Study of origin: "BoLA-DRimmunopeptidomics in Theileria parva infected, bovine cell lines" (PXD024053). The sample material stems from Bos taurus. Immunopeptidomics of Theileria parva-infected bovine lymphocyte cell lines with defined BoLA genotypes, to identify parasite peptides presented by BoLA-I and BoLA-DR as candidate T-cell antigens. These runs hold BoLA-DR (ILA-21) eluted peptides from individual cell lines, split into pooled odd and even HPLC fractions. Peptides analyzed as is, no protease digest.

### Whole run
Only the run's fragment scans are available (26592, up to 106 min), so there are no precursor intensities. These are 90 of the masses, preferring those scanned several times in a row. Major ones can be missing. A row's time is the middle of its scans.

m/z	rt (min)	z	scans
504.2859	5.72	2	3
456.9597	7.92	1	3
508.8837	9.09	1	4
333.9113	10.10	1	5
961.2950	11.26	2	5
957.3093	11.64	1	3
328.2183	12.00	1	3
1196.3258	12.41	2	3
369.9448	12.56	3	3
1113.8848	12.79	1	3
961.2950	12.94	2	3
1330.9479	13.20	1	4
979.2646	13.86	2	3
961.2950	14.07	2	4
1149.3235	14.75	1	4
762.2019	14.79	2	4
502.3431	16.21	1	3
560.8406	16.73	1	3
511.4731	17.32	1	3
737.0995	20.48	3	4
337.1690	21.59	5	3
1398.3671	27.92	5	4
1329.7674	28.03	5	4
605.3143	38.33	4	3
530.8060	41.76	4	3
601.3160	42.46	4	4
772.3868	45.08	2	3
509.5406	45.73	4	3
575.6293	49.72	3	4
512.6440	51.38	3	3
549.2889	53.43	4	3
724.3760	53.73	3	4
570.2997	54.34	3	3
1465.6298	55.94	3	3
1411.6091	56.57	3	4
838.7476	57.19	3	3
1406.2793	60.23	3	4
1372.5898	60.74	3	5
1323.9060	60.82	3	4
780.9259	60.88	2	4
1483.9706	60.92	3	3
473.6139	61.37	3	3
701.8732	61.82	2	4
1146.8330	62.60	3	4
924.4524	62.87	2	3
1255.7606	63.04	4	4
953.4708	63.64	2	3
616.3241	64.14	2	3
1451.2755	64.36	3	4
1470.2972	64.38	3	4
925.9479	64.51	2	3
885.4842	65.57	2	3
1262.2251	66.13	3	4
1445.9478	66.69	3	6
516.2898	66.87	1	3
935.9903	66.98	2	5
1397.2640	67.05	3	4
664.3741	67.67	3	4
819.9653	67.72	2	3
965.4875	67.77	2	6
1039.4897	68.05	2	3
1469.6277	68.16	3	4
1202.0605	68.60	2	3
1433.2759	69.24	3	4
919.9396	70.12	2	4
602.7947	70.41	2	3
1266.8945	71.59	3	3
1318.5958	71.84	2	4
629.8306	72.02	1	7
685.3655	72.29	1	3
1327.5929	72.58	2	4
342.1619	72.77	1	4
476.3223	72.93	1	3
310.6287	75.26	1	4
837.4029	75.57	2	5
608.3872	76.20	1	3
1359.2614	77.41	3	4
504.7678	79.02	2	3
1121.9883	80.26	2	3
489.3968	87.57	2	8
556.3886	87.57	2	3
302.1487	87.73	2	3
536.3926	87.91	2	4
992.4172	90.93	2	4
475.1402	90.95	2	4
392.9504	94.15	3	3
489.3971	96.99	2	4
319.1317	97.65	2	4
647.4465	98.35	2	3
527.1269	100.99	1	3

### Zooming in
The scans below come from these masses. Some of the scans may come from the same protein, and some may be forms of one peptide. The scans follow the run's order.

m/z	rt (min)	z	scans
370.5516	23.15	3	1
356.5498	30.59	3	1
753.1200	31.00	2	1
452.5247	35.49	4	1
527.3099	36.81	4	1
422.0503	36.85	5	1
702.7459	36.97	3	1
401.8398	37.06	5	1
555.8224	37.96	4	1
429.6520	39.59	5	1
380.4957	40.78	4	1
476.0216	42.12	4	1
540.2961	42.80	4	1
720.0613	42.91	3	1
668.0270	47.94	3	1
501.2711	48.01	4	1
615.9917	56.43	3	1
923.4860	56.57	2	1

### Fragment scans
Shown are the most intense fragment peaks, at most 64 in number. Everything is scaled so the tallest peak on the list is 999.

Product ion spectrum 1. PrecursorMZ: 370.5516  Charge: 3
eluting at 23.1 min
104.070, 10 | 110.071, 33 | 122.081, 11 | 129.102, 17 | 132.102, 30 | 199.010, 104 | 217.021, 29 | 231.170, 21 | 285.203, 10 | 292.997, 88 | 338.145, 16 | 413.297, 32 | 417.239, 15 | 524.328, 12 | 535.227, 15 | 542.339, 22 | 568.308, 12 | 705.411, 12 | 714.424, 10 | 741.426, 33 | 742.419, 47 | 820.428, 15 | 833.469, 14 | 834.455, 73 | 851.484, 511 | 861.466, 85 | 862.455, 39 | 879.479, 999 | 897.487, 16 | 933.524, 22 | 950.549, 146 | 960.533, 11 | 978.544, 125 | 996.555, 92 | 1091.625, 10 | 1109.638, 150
Annotated peaks: 879.479 b7 | 851.484 a7 | 1109.638 precursor | 950.549 a8 | 978.544 b8 | 861.466 b7-18 | 742.419 b6 | 862.455 b7-17 | 110.071 Imm-H | 413.297 b3 | 132.102 y1 | 542.339 b4 | 231.170 y2 | 338.145 int(AEH) | 524.328 b4-18 | 568.308 y5 | 960.533 b8-18 | 714.424 a6 | 285.203 b2
Hits:
#1 RKKEAEHVL (0.95)
From: Non-structural maintenance of chromosomes element 1 homolog (NSMCE1, Q3T0X7)

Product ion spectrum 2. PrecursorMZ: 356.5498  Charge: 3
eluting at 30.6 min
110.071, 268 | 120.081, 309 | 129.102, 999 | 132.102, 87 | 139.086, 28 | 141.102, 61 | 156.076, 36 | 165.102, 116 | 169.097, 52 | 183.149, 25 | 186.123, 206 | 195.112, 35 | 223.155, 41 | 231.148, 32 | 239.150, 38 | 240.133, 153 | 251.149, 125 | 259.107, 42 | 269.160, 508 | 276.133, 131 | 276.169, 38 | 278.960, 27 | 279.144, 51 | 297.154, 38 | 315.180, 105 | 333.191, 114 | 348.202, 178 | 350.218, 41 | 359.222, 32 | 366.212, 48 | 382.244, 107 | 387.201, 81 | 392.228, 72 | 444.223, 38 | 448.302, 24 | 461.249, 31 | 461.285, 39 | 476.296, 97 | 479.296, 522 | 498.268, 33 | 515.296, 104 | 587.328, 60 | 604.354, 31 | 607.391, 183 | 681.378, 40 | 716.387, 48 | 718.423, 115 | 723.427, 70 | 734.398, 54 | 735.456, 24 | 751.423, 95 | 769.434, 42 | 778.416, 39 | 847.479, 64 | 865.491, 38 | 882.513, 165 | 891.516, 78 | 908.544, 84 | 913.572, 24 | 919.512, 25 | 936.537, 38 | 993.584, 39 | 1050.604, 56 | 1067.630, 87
Annotated peaks: 479.296 y4 | 269.160 y2 | 120.081 Imm-F | 110.071 Imm-H | 186.123 b2 | 607.391 y5 | 348.202 int(PLH) | 882.513 y7 | 276.133 int(FQ) | 251.149 y2-18 | 718.423 y6-17 | 333.191 b3 | 382.244 y3 | 315.180 b3-18 | 476.296 int(KPLH) | 132.102 y1 | 1067.630 precursor | 908.544 a8 | 169.097 b2-17 | 993.584 y8-17 | 461.285 y4-18 | 936.537 b8 | 865.491 y7-17 | 276.169 int(KF) | 444.223 b4-17 | 461.249 b4 | 919.512 b8-17 | 735.456 y6
Hits:
#1 GKFQKPLHL (0.99)
From: tRNA N(3)-cytidine methyltransferase (METTL8, A0AAA9SG63)

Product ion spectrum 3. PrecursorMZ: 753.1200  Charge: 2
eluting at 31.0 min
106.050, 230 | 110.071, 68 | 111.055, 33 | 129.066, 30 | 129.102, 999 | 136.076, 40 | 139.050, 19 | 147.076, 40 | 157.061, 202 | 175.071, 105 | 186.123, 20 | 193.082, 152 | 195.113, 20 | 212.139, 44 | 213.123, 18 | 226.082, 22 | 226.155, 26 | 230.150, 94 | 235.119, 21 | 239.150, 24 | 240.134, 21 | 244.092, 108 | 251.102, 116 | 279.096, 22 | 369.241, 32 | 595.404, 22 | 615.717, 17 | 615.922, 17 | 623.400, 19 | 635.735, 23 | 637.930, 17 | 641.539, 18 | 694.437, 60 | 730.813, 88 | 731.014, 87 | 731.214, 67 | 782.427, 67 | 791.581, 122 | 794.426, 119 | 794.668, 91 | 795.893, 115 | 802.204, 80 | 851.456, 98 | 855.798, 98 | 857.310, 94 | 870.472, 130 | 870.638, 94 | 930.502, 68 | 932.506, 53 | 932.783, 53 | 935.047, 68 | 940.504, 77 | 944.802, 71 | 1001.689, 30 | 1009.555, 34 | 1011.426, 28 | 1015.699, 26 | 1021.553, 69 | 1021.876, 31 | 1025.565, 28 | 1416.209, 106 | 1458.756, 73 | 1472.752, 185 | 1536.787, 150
Annotated peaks: none
Hits: none found

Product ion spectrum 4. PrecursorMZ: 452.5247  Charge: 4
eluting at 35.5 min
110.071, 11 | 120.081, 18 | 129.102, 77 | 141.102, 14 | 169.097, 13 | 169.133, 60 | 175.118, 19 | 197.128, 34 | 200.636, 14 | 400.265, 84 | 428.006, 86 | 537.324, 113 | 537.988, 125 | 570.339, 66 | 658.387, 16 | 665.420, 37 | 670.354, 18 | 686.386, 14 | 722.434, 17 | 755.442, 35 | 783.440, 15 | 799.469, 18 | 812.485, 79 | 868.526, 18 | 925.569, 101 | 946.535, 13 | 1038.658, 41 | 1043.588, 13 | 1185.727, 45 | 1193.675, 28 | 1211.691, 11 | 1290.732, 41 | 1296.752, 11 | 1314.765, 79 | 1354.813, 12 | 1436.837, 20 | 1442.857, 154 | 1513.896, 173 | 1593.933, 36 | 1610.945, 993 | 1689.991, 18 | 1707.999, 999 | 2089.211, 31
Annotated peaks: 1707.999 y14 | 1610.945 y13 | 1513.896 y12 | 1442.857 y11 | 537.324 y4 | 925.569 y7 | 400.265 y3 | 812.485 y6 | 1314.765 y10 | 169.133 a2 | 1185.727 y9 | 1038.658 y8 | 665.420 y5 | 1593.933 y13-17 | 197.128 b2 | 175.118 y1 | 670.354 int(PPAKEF) | 1689.991 y14-18 | 120.081 Imm-F | 141.102 int(PA-28) | 200.636 y3^2 | 686.386 int(PAKEFL) | 169.097 int(PA) | 110.071 Imm-H | 1296.752 y10-18
Hits:
#1 VPPAKEFLLFKHPKR (0.99)
From: BCL2/adenovirus E1B 19 kDa protein-interacting protein 3 (BNIP3, Q32KN2)

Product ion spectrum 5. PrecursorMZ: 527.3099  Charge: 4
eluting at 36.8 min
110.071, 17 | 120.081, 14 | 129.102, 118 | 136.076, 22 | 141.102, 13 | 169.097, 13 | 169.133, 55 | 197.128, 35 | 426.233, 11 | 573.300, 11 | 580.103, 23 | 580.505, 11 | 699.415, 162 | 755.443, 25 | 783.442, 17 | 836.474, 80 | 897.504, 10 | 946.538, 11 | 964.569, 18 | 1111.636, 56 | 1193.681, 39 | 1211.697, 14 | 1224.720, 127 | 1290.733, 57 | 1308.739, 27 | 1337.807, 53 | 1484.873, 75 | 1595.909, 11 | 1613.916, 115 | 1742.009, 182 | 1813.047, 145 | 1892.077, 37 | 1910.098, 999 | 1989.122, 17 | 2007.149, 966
Compared with scan 4, the neutral mass is about 299.14 Da heavier. The peaks in common include scan 4's b2. Shifted by that mass: scan 4's y3 to 699.415 (y6 here), y4 to 836.474 (y7 here), y5 to 964.569 (y8 here), y6 to 1111.636 (y9 here), y7 to 1224.720 (y10 here).
Annotated peaks: 1910.098 y16 | 2007.149 y17 | 1742.009 y14 | 699.415 y6 | 1813.047 y15 | 1224.720 y10 | 1613.916 y13 | 836.474 y7 | 1484.873 y12 | 1111.636 y9 | 169.133 a2 | 1337.807 y11 | 1892.077 y16-18 | 197.128 b2 | 964.569 y8 | 110.071 Imm-H | 120.081 Imm-F | 141.102 int(PA-28) | 169.097 int(PA) | 573.300 int(PAKEF) | 426.233 int(PAKE) | 1595.909 y13-18
Hits:
#1 VPPAKEFLLFKHPKRTPT (0.99)
From: BCL2/adenovirus E1B 19 kDa protein-interacting protein 3 (BNIP3, Q32KN2)

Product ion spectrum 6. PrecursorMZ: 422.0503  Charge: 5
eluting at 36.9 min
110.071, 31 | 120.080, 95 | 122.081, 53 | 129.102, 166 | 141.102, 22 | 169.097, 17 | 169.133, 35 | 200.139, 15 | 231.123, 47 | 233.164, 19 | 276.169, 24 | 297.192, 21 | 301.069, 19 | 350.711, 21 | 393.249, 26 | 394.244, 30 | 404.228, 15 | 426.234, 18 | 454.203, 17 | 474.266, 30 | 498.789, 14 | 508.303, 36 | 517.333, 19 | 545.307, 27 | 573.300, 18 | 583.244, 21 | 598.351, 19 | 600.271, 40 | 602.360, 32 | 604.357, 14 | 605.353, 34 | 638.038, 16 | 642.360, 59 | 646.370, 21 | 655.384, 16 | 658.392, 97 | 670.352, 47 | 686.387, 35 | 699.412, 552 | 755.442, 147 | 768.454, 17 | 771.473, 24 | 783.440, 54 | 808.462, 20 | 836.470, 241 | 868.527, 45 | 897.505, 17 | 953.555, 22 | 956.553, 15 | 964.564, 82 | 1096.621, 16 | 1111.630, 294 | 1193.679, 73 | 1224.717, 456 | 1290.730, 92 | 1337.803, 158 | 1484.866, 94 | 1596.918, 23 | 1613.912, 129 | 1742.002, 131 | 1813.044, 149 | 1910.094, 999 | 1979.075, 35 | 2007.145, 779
Same neutral mass as scan 5, in a different charge state and at about the same time. The peaks in common include that scan's y10, y11, y12, y13, y14, y15, y16 and y17.
Annotated peaks: 1910.094 y16 | 2007.145 y17 | 699.412 y6 | 1224.717 y10 | 1111.630 y9 | 836.470 y7 | 1337.803 y11 | 1813.044 y15 | 1742.002 y14 | 1613.912 y13 | 120.080 Imm-F | 1484.866 y12 | 964.564 y8 | 670.352 int(PPAKEF) | 686.387 int(PAKEFL) | 169.133 a2 | 602.360 y5 | 110.071 Imm-H | 474.266 y4 | 394.244 int(PPAK) | 276.169 b3-18 | 141.102 int(PA-28) | 297.192 int(PAK) | 808.462 b14-17^2 | 573.300 int(PAKEF) | 426.234 int(PAKE) | 169.097 int(PA) | 200.139 int(AK)
Hits:
#1 VPPAKEFLLFKHPKRTPT (0.99)
From: BCL2/adenovirus E1B 19 kDa protein-interacting protein 3 (BNIP3, Q32KN2)

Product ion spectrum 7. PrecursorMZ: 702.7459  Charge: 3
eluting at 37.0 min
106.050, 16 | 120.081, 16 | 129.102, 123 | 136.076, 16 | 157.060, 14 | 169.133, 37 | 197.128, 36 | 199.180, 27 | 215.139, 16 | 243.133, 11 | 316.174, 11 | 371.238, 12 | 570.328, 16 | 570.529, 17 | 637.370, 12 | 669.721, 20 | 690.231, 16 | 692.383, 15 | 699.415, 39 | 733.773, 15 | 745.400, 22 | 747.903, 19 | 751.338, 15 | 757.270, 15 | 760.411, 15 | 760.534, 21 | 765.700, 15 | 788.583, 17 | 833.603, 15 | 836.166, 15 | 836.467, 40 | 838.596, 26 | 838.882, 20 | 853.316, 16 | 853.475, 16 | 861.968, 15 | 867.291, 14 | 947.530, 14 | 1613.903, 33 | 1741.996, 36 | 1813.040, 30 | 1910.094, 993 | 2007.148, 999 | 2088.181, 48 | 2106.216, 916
The same neutral mass as scan 6, in a different charge state and at about the same time. The peaks in common include scan 6's y6, y7, y13, y14, y15, y16 and y17.
Annotated peaks: 2007.148 y17 | 1910.094 y16 | 2106.216 precursor | 836.467 y7 | 699.415 y6 | 169.133 a2 | 197.128 b2 | 1741.996 y14 | 1613.903 y13 | 1813.040 y15 | 669.721 y17^3 | 120.081 Imm-F | 947.530 y8-17 | 637.370 y16^3
Hits:
#1 VPPAKEFLLFKHPKRTPT (0.90)
From: BCL2/adenovirus E1B 19 kDa protein-interacting protein 3 (BNIP3, Q32KN2)

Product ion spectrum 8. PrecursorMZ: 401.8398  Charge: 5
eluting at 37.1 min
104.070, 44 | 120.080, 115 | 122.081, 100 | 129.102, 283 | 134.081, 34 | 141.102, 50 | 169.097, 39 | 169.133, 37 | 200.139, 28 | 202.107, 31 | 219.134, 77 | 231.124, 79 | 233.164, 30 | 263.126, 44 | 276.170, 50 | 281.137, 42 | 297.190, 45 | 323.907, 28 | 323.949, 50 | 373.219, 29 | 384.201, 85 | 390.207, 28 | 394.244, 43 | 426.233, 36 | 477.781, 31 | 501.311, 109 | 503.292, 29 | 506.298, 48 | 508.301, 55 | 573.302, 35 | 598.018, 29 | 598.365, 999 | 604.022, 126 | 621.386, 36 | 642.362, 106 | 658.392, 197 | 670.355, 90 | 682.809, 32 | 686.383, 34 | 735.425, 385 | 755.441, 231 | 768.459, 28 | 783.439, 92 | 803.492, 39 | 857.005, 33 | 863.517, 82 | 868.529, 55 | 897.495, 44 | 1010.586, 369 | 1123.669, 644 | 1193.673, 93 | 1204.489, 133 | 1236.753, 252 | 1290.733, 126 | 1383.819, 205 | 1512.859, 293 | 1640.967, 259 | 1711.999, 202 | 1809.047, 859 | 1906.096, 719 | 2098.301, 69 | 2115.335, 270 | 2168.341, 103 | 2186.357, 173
Relative to scan 5, the neutral mass is about 101.05 Da lighter. Moved by the same mass: scan 5's y6 to 598.365 (y5 here), y7 to 735.425 (y6 here), y8 to 863.517 (y7 here), y9 to 1010.586 (y8 here), y10 to 1123.669 (y9 here).
Annotated peaks: 598.365 y5 | 1809.047 y15 | 1906.096 y16 | 1123.669 y9 | 735.425 y6 | 1010.586 y8 | 1512.859 y12 | 1640.967 y13 | 1236.753 y10 | 1383.819 y11 | 1711.999 y14 | 120.080 Imm-F | 501.311 y4 | 670.355 int(PPAKEF) | 863.517 y7 | 276.170 b3-18 | 141.102 int(PA-28) | 297.190 int(PAK) | 394.244 int(PPAK) | 169.097 int(PA) | 169.133 a2 | 426.233 int(PAKE) | 573.302 int(PAKEF) | 686.383 int(PAKEFL) | 373.219 y3 | 200.139 int(AK)
Hits:
#1 VPPAKEFLLFKHPKRTP (0.99)
From: BCL2/adenovirus E1B 19 kDa protein-interacting protein 3 (BNIP3, Q32KN2)

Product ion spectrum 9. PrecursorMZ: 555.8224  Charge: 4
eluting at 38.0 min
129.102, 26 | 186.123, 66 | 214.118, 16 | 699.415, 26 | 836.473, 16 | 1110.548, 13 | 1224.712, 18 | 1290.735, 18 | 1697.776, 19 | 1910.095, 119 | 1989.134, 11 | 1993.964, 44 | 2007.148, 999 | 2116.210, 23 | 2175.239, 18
Relative to scan 7, the neutral mass is about 114.04 Da heavier. Shared peaks include scan 7's y6, y7, y16 and y17.
Annotated peaks: 2007.148 y17 | 1910.095 y16 | 186.123 a2 | 699.415 y6 | 1224.712 y10 | 214.118 b2 | 836.473 y7 | 1989.134 y17-18
Hits:
#1 NVPPAKEFLLFKHPKRTPT (0.90)
From: BCL2/adenovirus E1B 19 kDa protein-interacting protein 3 (BNIP3, Q32KN2)

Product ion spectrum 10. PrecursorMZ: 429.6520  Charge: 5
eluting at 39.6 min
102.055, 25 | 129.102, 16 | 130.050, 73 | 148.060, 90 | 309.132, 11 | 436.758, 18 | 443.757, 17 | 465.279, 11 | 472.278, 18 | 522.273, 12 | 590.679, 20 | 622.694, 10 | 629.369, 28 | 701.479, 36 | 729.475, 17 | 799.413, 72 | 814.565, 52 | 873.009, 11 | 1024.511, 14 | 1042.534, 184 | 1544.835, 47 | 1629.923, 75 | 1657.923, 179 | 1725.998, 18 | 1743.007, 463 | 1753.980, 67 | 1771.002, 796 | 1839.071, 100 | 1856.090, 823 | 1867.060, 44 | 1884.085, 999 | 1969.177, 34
Annotated peaks: 1884.085 b15 | 1856.090 a15 | 1771.002 b14 | 1743.007 a14 | 1042.534 b8 | 1657.923 b13 | 148.060 y1 | 1629.923 a13 | 130.050 y1-18 | 799.413 b6 | 1753.980 b14-17 | 1544.835 b12 | 1867.060 b15-17 | 102.055 a1
Hits:
#1 ERNRKDKDAKFRLILIE (0.98)
From: Small ribosomal subunit protein uS15 (RPS13, Q56JX8)

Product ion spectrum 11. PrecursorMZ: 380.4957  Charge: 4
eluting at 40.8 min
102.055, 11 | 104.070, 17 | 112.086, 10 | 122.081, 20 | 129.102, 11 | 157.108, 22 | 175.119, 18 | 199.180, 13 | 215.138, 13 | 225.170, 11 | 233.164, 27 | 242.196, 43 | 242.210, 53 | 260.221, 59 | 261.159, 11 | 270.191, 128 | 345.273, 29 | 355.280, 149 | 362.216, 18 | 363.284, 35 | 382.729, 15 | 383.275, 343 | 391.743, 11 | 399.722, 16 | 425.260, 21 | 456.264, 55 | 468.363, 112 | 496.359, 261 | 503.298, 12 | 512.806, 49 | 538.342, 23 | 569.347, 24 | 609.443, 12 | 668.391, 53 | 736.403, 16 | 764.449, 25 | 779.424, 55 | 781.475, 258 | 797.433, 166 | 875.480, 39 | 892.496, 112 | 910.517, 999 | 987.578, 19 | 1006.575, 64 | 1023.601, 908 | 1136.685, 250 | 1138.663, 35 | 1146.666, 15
Annotated peaks: 910.517 y7 | 1023.601 y8 | 383.275 b3 | 496.359 b4 | 781.475 y6 | 1136.685 y9 | 355.280 a3 | 270.191 b2 | 468.363 a4 | 1006.575 y8-17 | 242.196 a2 | 764.449 y6-17 | 538.342 y4 | 425.260 y3 | 382.729 y6-17^2 | 609.443 b5 | 503.298 y8-18^2 | 102.055 Imm-E | 112.086 Imm-R-17
Hits:
#1 RLILIESRIHRL (0.98)
From: Small ribosomal subunit protein uS15 (RPS13, Q56JX8)

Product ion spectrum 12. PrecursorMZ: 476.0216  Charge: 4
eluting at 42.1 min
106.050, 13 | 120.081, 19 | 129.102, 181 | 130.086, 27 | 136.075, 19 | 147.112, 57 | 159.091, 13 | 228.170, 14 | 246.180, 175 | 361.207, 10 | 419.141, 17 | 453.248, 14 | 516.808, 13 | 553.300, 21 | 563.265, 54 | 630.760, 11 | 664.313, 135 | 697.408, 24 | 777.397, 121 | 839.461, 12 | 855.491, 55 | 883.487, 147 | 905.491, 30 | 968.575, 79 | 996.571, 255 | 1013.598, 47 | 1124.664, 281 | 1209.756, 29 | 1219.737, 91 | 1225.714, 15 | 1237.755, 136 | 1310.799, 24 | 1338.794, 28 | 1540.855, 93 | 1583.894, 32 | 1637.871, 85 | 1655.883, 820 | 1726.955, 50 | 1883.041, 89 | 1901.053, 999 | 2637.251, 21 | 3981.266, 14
Annotated peaks: 1901.053 precursor | 1655.883 b14 | 1124.664 b9 | 996.571 b8 | 129.102 y1-18 | 246.180 y2 | 883.487 b7 | 1237.755 b10 | 664.313 y6 | 777.397 y7 | 1540.855 b13 | 1219.737 b10-18 | 1637.871 b14-18 | 968.575 a8 | 147.112 y1 | 855.491 a7 | 563.265 y5 | 1726.955 y15-18 | 905.491 y8 | 1209.756 a10 | 1338.794 b11 | 130.086 y1-17 | 697.408 b6 | 1310.799 a11 | 419.141 int(TSDD) | 228.170 y2-18 | 453.248 y8^2 | 159.091 Imm-W | 361.207 y3
Hits:
#1 RRSVPTWLKLTSDDVK (0.99)
From: Small ribosomal subunit protein uS15 (RPS13, Q56JX8)

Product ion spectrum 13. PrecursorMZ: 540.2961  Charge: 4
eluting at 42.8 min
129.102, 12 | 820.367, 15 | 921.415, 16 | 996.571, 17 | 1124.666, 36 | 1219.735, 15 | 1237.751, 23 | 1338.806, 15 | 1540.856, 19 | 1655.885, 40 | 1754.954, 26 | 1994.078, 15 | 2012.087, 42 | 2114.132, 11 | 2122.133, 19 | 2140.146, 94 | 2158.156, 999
Against scan 12, this peptide measures about 257.10 Da heavier. The peaks in common include scan 12's b8, b9, b10, b11, b13 and b14. Moved by the same mass: that scan's y5 to 820.367 (y7 here), y6 to 921.415 (y8 here).
Annotated peaks: 2158.156 precursor | 2012.087 b17 | 1655.885 b14 | 1124.666 b9 | 1754.954 b15 | 1237.751 b10 | 1540.856 b13 | 996.571 b8 | 921.415 y8 | 820.367 y7 | 1219.735 b10-18 | 1994.078 b17-18 | 1338.806 b11
Hits:
#1 RRSVPTWLKLTSDDVKEQ (0.90)
From: Small ribosomal subunit protein uS15 (RPS13, Q56JX8)

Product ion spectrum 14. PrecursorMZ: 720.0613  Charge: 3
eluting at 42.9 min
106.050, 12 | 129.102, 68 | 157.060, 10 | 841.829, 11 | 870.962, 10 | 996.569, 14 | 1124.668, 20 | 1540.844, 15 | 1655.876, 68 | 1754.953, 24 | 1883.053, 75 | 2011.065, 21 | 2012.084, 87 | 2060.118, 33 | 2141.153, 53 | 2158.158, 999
Same neutral mass as scan 13, in a different charge state and at about the same time. The peaks in common include that scan's b8, b9, b13, b14, b15 and b17.
Annotated peaks: 2158.158 precursor | 2012.084 b17 | 1883.053 b16 | 1655.876 b14 | 1754.953 b15 | 1124.668 b9 | 1540.844 b13 | 996.569 b8 | 870.962 y15-18^2
Hits:
#1 RRSVPTWLKLTSDDVKEQ (0.90)
From: Small ribosomal subunit protein uS15 (RPS13, Q56JX8)

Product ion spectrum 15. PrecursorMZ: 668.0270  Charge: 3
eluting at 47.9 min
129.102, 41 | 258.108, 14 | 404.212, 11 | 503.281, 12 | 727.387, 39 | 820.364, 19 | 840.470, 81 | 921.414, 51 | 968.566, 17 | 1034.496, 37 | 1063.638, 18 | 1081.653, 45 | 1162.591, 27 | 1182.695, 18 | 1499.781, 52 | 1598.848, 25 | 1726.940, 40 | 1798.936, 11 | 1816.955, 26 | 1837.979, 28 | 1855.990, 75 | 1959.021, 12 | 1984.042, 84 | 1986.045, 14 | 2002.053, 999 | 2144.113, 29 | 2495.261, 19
Compared with scan 13, the neutral mass is about 156.10 Da lighter. The peaks in common include that scan's y7 and y8. Shifted by that mass: scan 13's b8 to 840.470 (b7 here), b9 to 968.566 (b8 here), b10 to 1081.653 (b9 here), b11 to 1182.695 (b10 here), b14 to 1499.781 (b13 here).
Annotated peaks: 2002.053 precursor | 840.470 b7 | 1855.990 b16 | 1499.781 b13 | 921.414 y8 | 1081.653 b9 | 1726.940 b15 | 727.387 b6 | 1034.496 y9 | 1837.979 b16-18 | 1162.591 y10 | 1598.848 b14 | 820.364 y7 | 1063.638 b9-18 | 1182.695 b10 | 968.566 b8 | 258.108 y2-18 | 503.281 y4 | 404.212 y3
Hits:
#1 RSVPTWLKLTSDDVKEQ (0.99)
From: Small ribosomal subunit protein uS15 (RPS13, Q56JX8)

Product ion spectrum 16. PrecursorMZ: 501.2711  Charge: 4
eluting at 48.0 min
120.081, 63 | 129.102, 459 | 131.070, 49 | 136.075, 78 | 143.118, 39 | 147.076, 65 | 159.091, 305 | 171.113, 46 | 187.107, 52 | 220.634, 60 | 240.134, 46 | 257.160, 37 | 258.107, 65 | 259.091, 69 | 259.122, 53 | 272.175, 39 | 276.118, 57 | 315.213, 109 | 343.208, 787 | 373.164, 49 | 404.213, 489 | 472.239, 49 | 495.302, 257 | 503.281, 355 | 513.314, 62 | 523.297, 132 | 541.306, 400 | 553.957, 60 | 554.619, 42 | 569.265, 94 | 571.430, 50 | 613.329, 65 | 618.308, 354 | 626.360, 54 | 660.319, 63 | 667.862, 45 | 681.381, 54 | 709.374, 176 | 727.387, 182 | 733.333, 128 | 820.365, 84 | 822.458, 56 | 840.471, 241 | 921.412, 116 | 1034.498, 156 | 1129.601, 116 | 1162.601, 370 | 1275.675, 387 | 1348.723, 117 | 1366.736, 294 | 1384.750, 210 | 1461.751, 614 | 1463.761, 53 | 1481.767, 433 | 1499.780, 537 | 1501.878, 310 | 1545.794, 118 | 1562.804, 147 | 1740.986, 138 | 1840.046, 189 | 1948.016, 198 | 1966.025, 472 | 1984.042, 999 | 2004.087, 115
Same neutral mass as scan 15, at another charge and at about the same time. Recurring here: scan 15's b7, b13, y3, y4, y7, y8, y9 and y10.
Annotated peaks: 343.208 b3 | 1461.751 y12 | 1499.780 b13 | 404.213 y3 | 1481.767 b13-18 | 541.306 b5 | 1275.675 y11 | 1162.601 y10 | 503.281 y4 | 618.308 y5 | 159.091 Imm-W | 1366.736 b12-18 | 840.471 b7 | 1384.750 b12 | 727.387 b6 | 709.374 b6-18 | 1034.498 y9 | 1562.804 y13 | 523.297 b5-18 | 733.333 y6 | 921.412 y8 | 315.213 a3 | 820.365 y7 | 259.091 y2-17 | 258.107 y2-18 | 147.076 y1 | 513.314 a5 | 553.957 y14^3 | 220.634 b4^2 | 276.118 y2 | 822.458 b7-18 | 626.360 b11-18^2 | 187.107 int(SV) | 472.239 int(DVKE)
Hits:
#1 RSVPTWLKLTSDDVKEQ (0.99)
From: Small ribosomal subunit protein uS15 (RPS13, Q56JX8)

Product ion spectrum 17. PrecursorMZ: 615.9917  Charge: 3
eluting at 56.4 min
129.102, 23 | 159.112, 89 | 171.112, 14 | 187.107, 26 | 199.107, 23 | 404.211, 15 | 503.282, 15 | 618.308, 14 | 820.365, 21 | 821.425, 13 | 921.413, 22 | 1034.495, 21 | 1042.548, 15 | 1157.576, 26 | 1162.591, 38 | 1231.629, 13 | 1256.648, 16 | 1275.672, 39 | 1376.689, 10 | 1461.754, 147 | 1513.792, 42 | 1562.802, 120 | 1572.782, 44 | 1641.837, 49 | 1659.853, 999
Relative to scan 16, this peptide measures about 156.10 Da lighter. The peaks in common include scan 16's y5, y7, y8, y9, y10, y11, y12 and y13. Shifted by that mass: that scan's b3 to 187.107 (b2 here).
Annotated peaks: 1659.853 y14 | 1461.754 y12 | 1562.802 y13 | 159.112 a2 | 1641.837 y14-18 | 1275.672 y11 | 1162.591 y10 | 187.107 b2 | 199.107 int(PT) | 921.413 y8 | 820.365 y7 | 1034.495 y9 | 503.282 y4 | 404.211 y3 | 618.308 y5 | 171.112 int(PT-28) | 821.425 y14-18^2
Hits:
#1 SVPTWLKLTSDDVKEQ (0.99)
From: Small ribosomal subunit protein uS15 (RPS13, Q56JX8)

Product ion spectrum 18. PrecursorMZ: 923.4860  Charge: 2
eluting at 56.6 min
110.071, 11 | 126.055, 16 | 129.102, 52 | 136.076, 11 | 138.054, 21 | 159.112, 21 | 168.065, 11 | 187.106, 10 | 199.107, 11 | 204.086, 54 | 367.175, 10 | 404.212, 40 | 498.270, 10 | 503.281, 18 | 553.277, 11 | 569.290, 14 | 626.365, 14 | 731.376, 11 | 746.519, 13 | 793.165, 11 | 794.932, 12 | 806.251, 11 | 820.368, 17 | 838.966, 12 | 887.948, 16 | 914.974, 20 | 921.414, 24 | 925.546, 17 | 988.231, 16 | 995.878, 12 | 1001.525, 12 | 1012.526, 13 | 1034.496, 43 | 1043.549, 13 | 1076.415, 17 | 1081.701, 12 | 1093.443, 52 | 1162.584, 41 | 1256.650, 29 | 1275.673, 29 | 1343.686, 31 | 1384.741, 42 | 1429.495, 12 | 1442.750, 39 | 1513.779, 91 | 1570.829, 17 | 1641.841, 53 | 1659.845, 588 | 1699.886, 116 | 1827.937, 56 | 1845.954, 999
Same neutral mass as scan 17, at another charge and at about the same time. The peaks in common include that scan's y3, y4, y7, y8, y9, y10, y11 and y14.
Annotated peaks: 1845.954 precursor | 1659.845 y14 | 1699.886 b15 | 1641.841 y14-18 | 1034.496 y9 | 1162.584 y10 | 404.212 y3 | 1442.750 b13 | 1343.686 b12 | 1275.673 y11 | 921.414 y8 | 159.112 a2 | 914.974 precursor-17^2 | 503.281 y4 | 925.546 b8 | 820.368 y7 | 1570.829 b14 | 626.365 int(PTWLK) | 199.107 int(PT) | 553.277 b5-18 | 731.376 y12^2 | 498.270 int(PTWL) | 187.106 b2
Hits:
#1 SVPTWLKLTSDDVKEQ (0.99)
From: Small ribosomal subunit protein uS15 (RPS13, Q56JX8)

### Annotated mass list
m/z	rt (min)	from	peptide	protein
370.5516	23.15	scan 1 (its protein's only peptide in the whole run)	RKKEAEHVL	NSMCE1 (rests on one peptide)
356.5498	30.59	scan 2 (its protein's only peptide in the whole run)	GKFQKPLHL	METTL8 (rests on one peptide)
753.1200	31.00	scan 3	unknown	-
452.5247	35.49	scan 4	VPPAKEFLLFKHPKR	BNIP3
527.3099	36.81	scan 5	VPPAKEFLLFKHPKRTPT	BNIP3
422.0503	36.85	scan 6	VPPAKEFLLFKHPKRTPT	BNIP3
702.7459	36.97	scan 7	VPPAKEFLLFKHPKRTPT	BNIP3
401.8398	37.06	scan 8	VPPAKEFLLFKHPKRTP	BNIP3
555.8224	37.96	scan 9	NVPPAKEFLLFKHPKRTPT	BNIP3
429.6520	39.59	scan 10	ERNRKDKDAKFRLILIE	RPS13
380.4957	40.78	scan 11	RLILIESRIHRL	RPS13
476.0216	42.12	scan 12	RRSVPTWLKLTSDDVK	RPS13
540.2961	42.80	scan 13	RRSVPTWLKLTSDDVKEQ	RPS13
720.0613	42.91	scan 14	RRSVPTWLKLTSDDVKEQ	RPS13
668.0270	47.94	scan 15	RSVPTWLKLTSDDVKEQ	RPS13
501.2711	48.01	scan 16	RSVPTWLKLTSDDVKEQ	RPS13
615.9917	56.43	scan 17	SVPTWLKLTSDDVKEQ	RPS13
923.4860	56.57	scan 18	SVPTWLKLTSDDVKEQ	RPS13

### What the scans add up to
- Scans 4, 5, 6, 7, 8 and 9: 4 peptides of BCL2/adenovirus E1B 19 kDa protein-interacting protein 3 (BNIP3, Q32KN2). These scans cover residues 126-144 of its 196 residues.
- Scans 10, 11, 12, 13, 14, 15, 16, 17 and 18: 6 peptides of Small ribosomal subunit protein uS15 (RPS13, Q56JX8). These scans cover residues 19-36 and 103-125 of its 151 residues.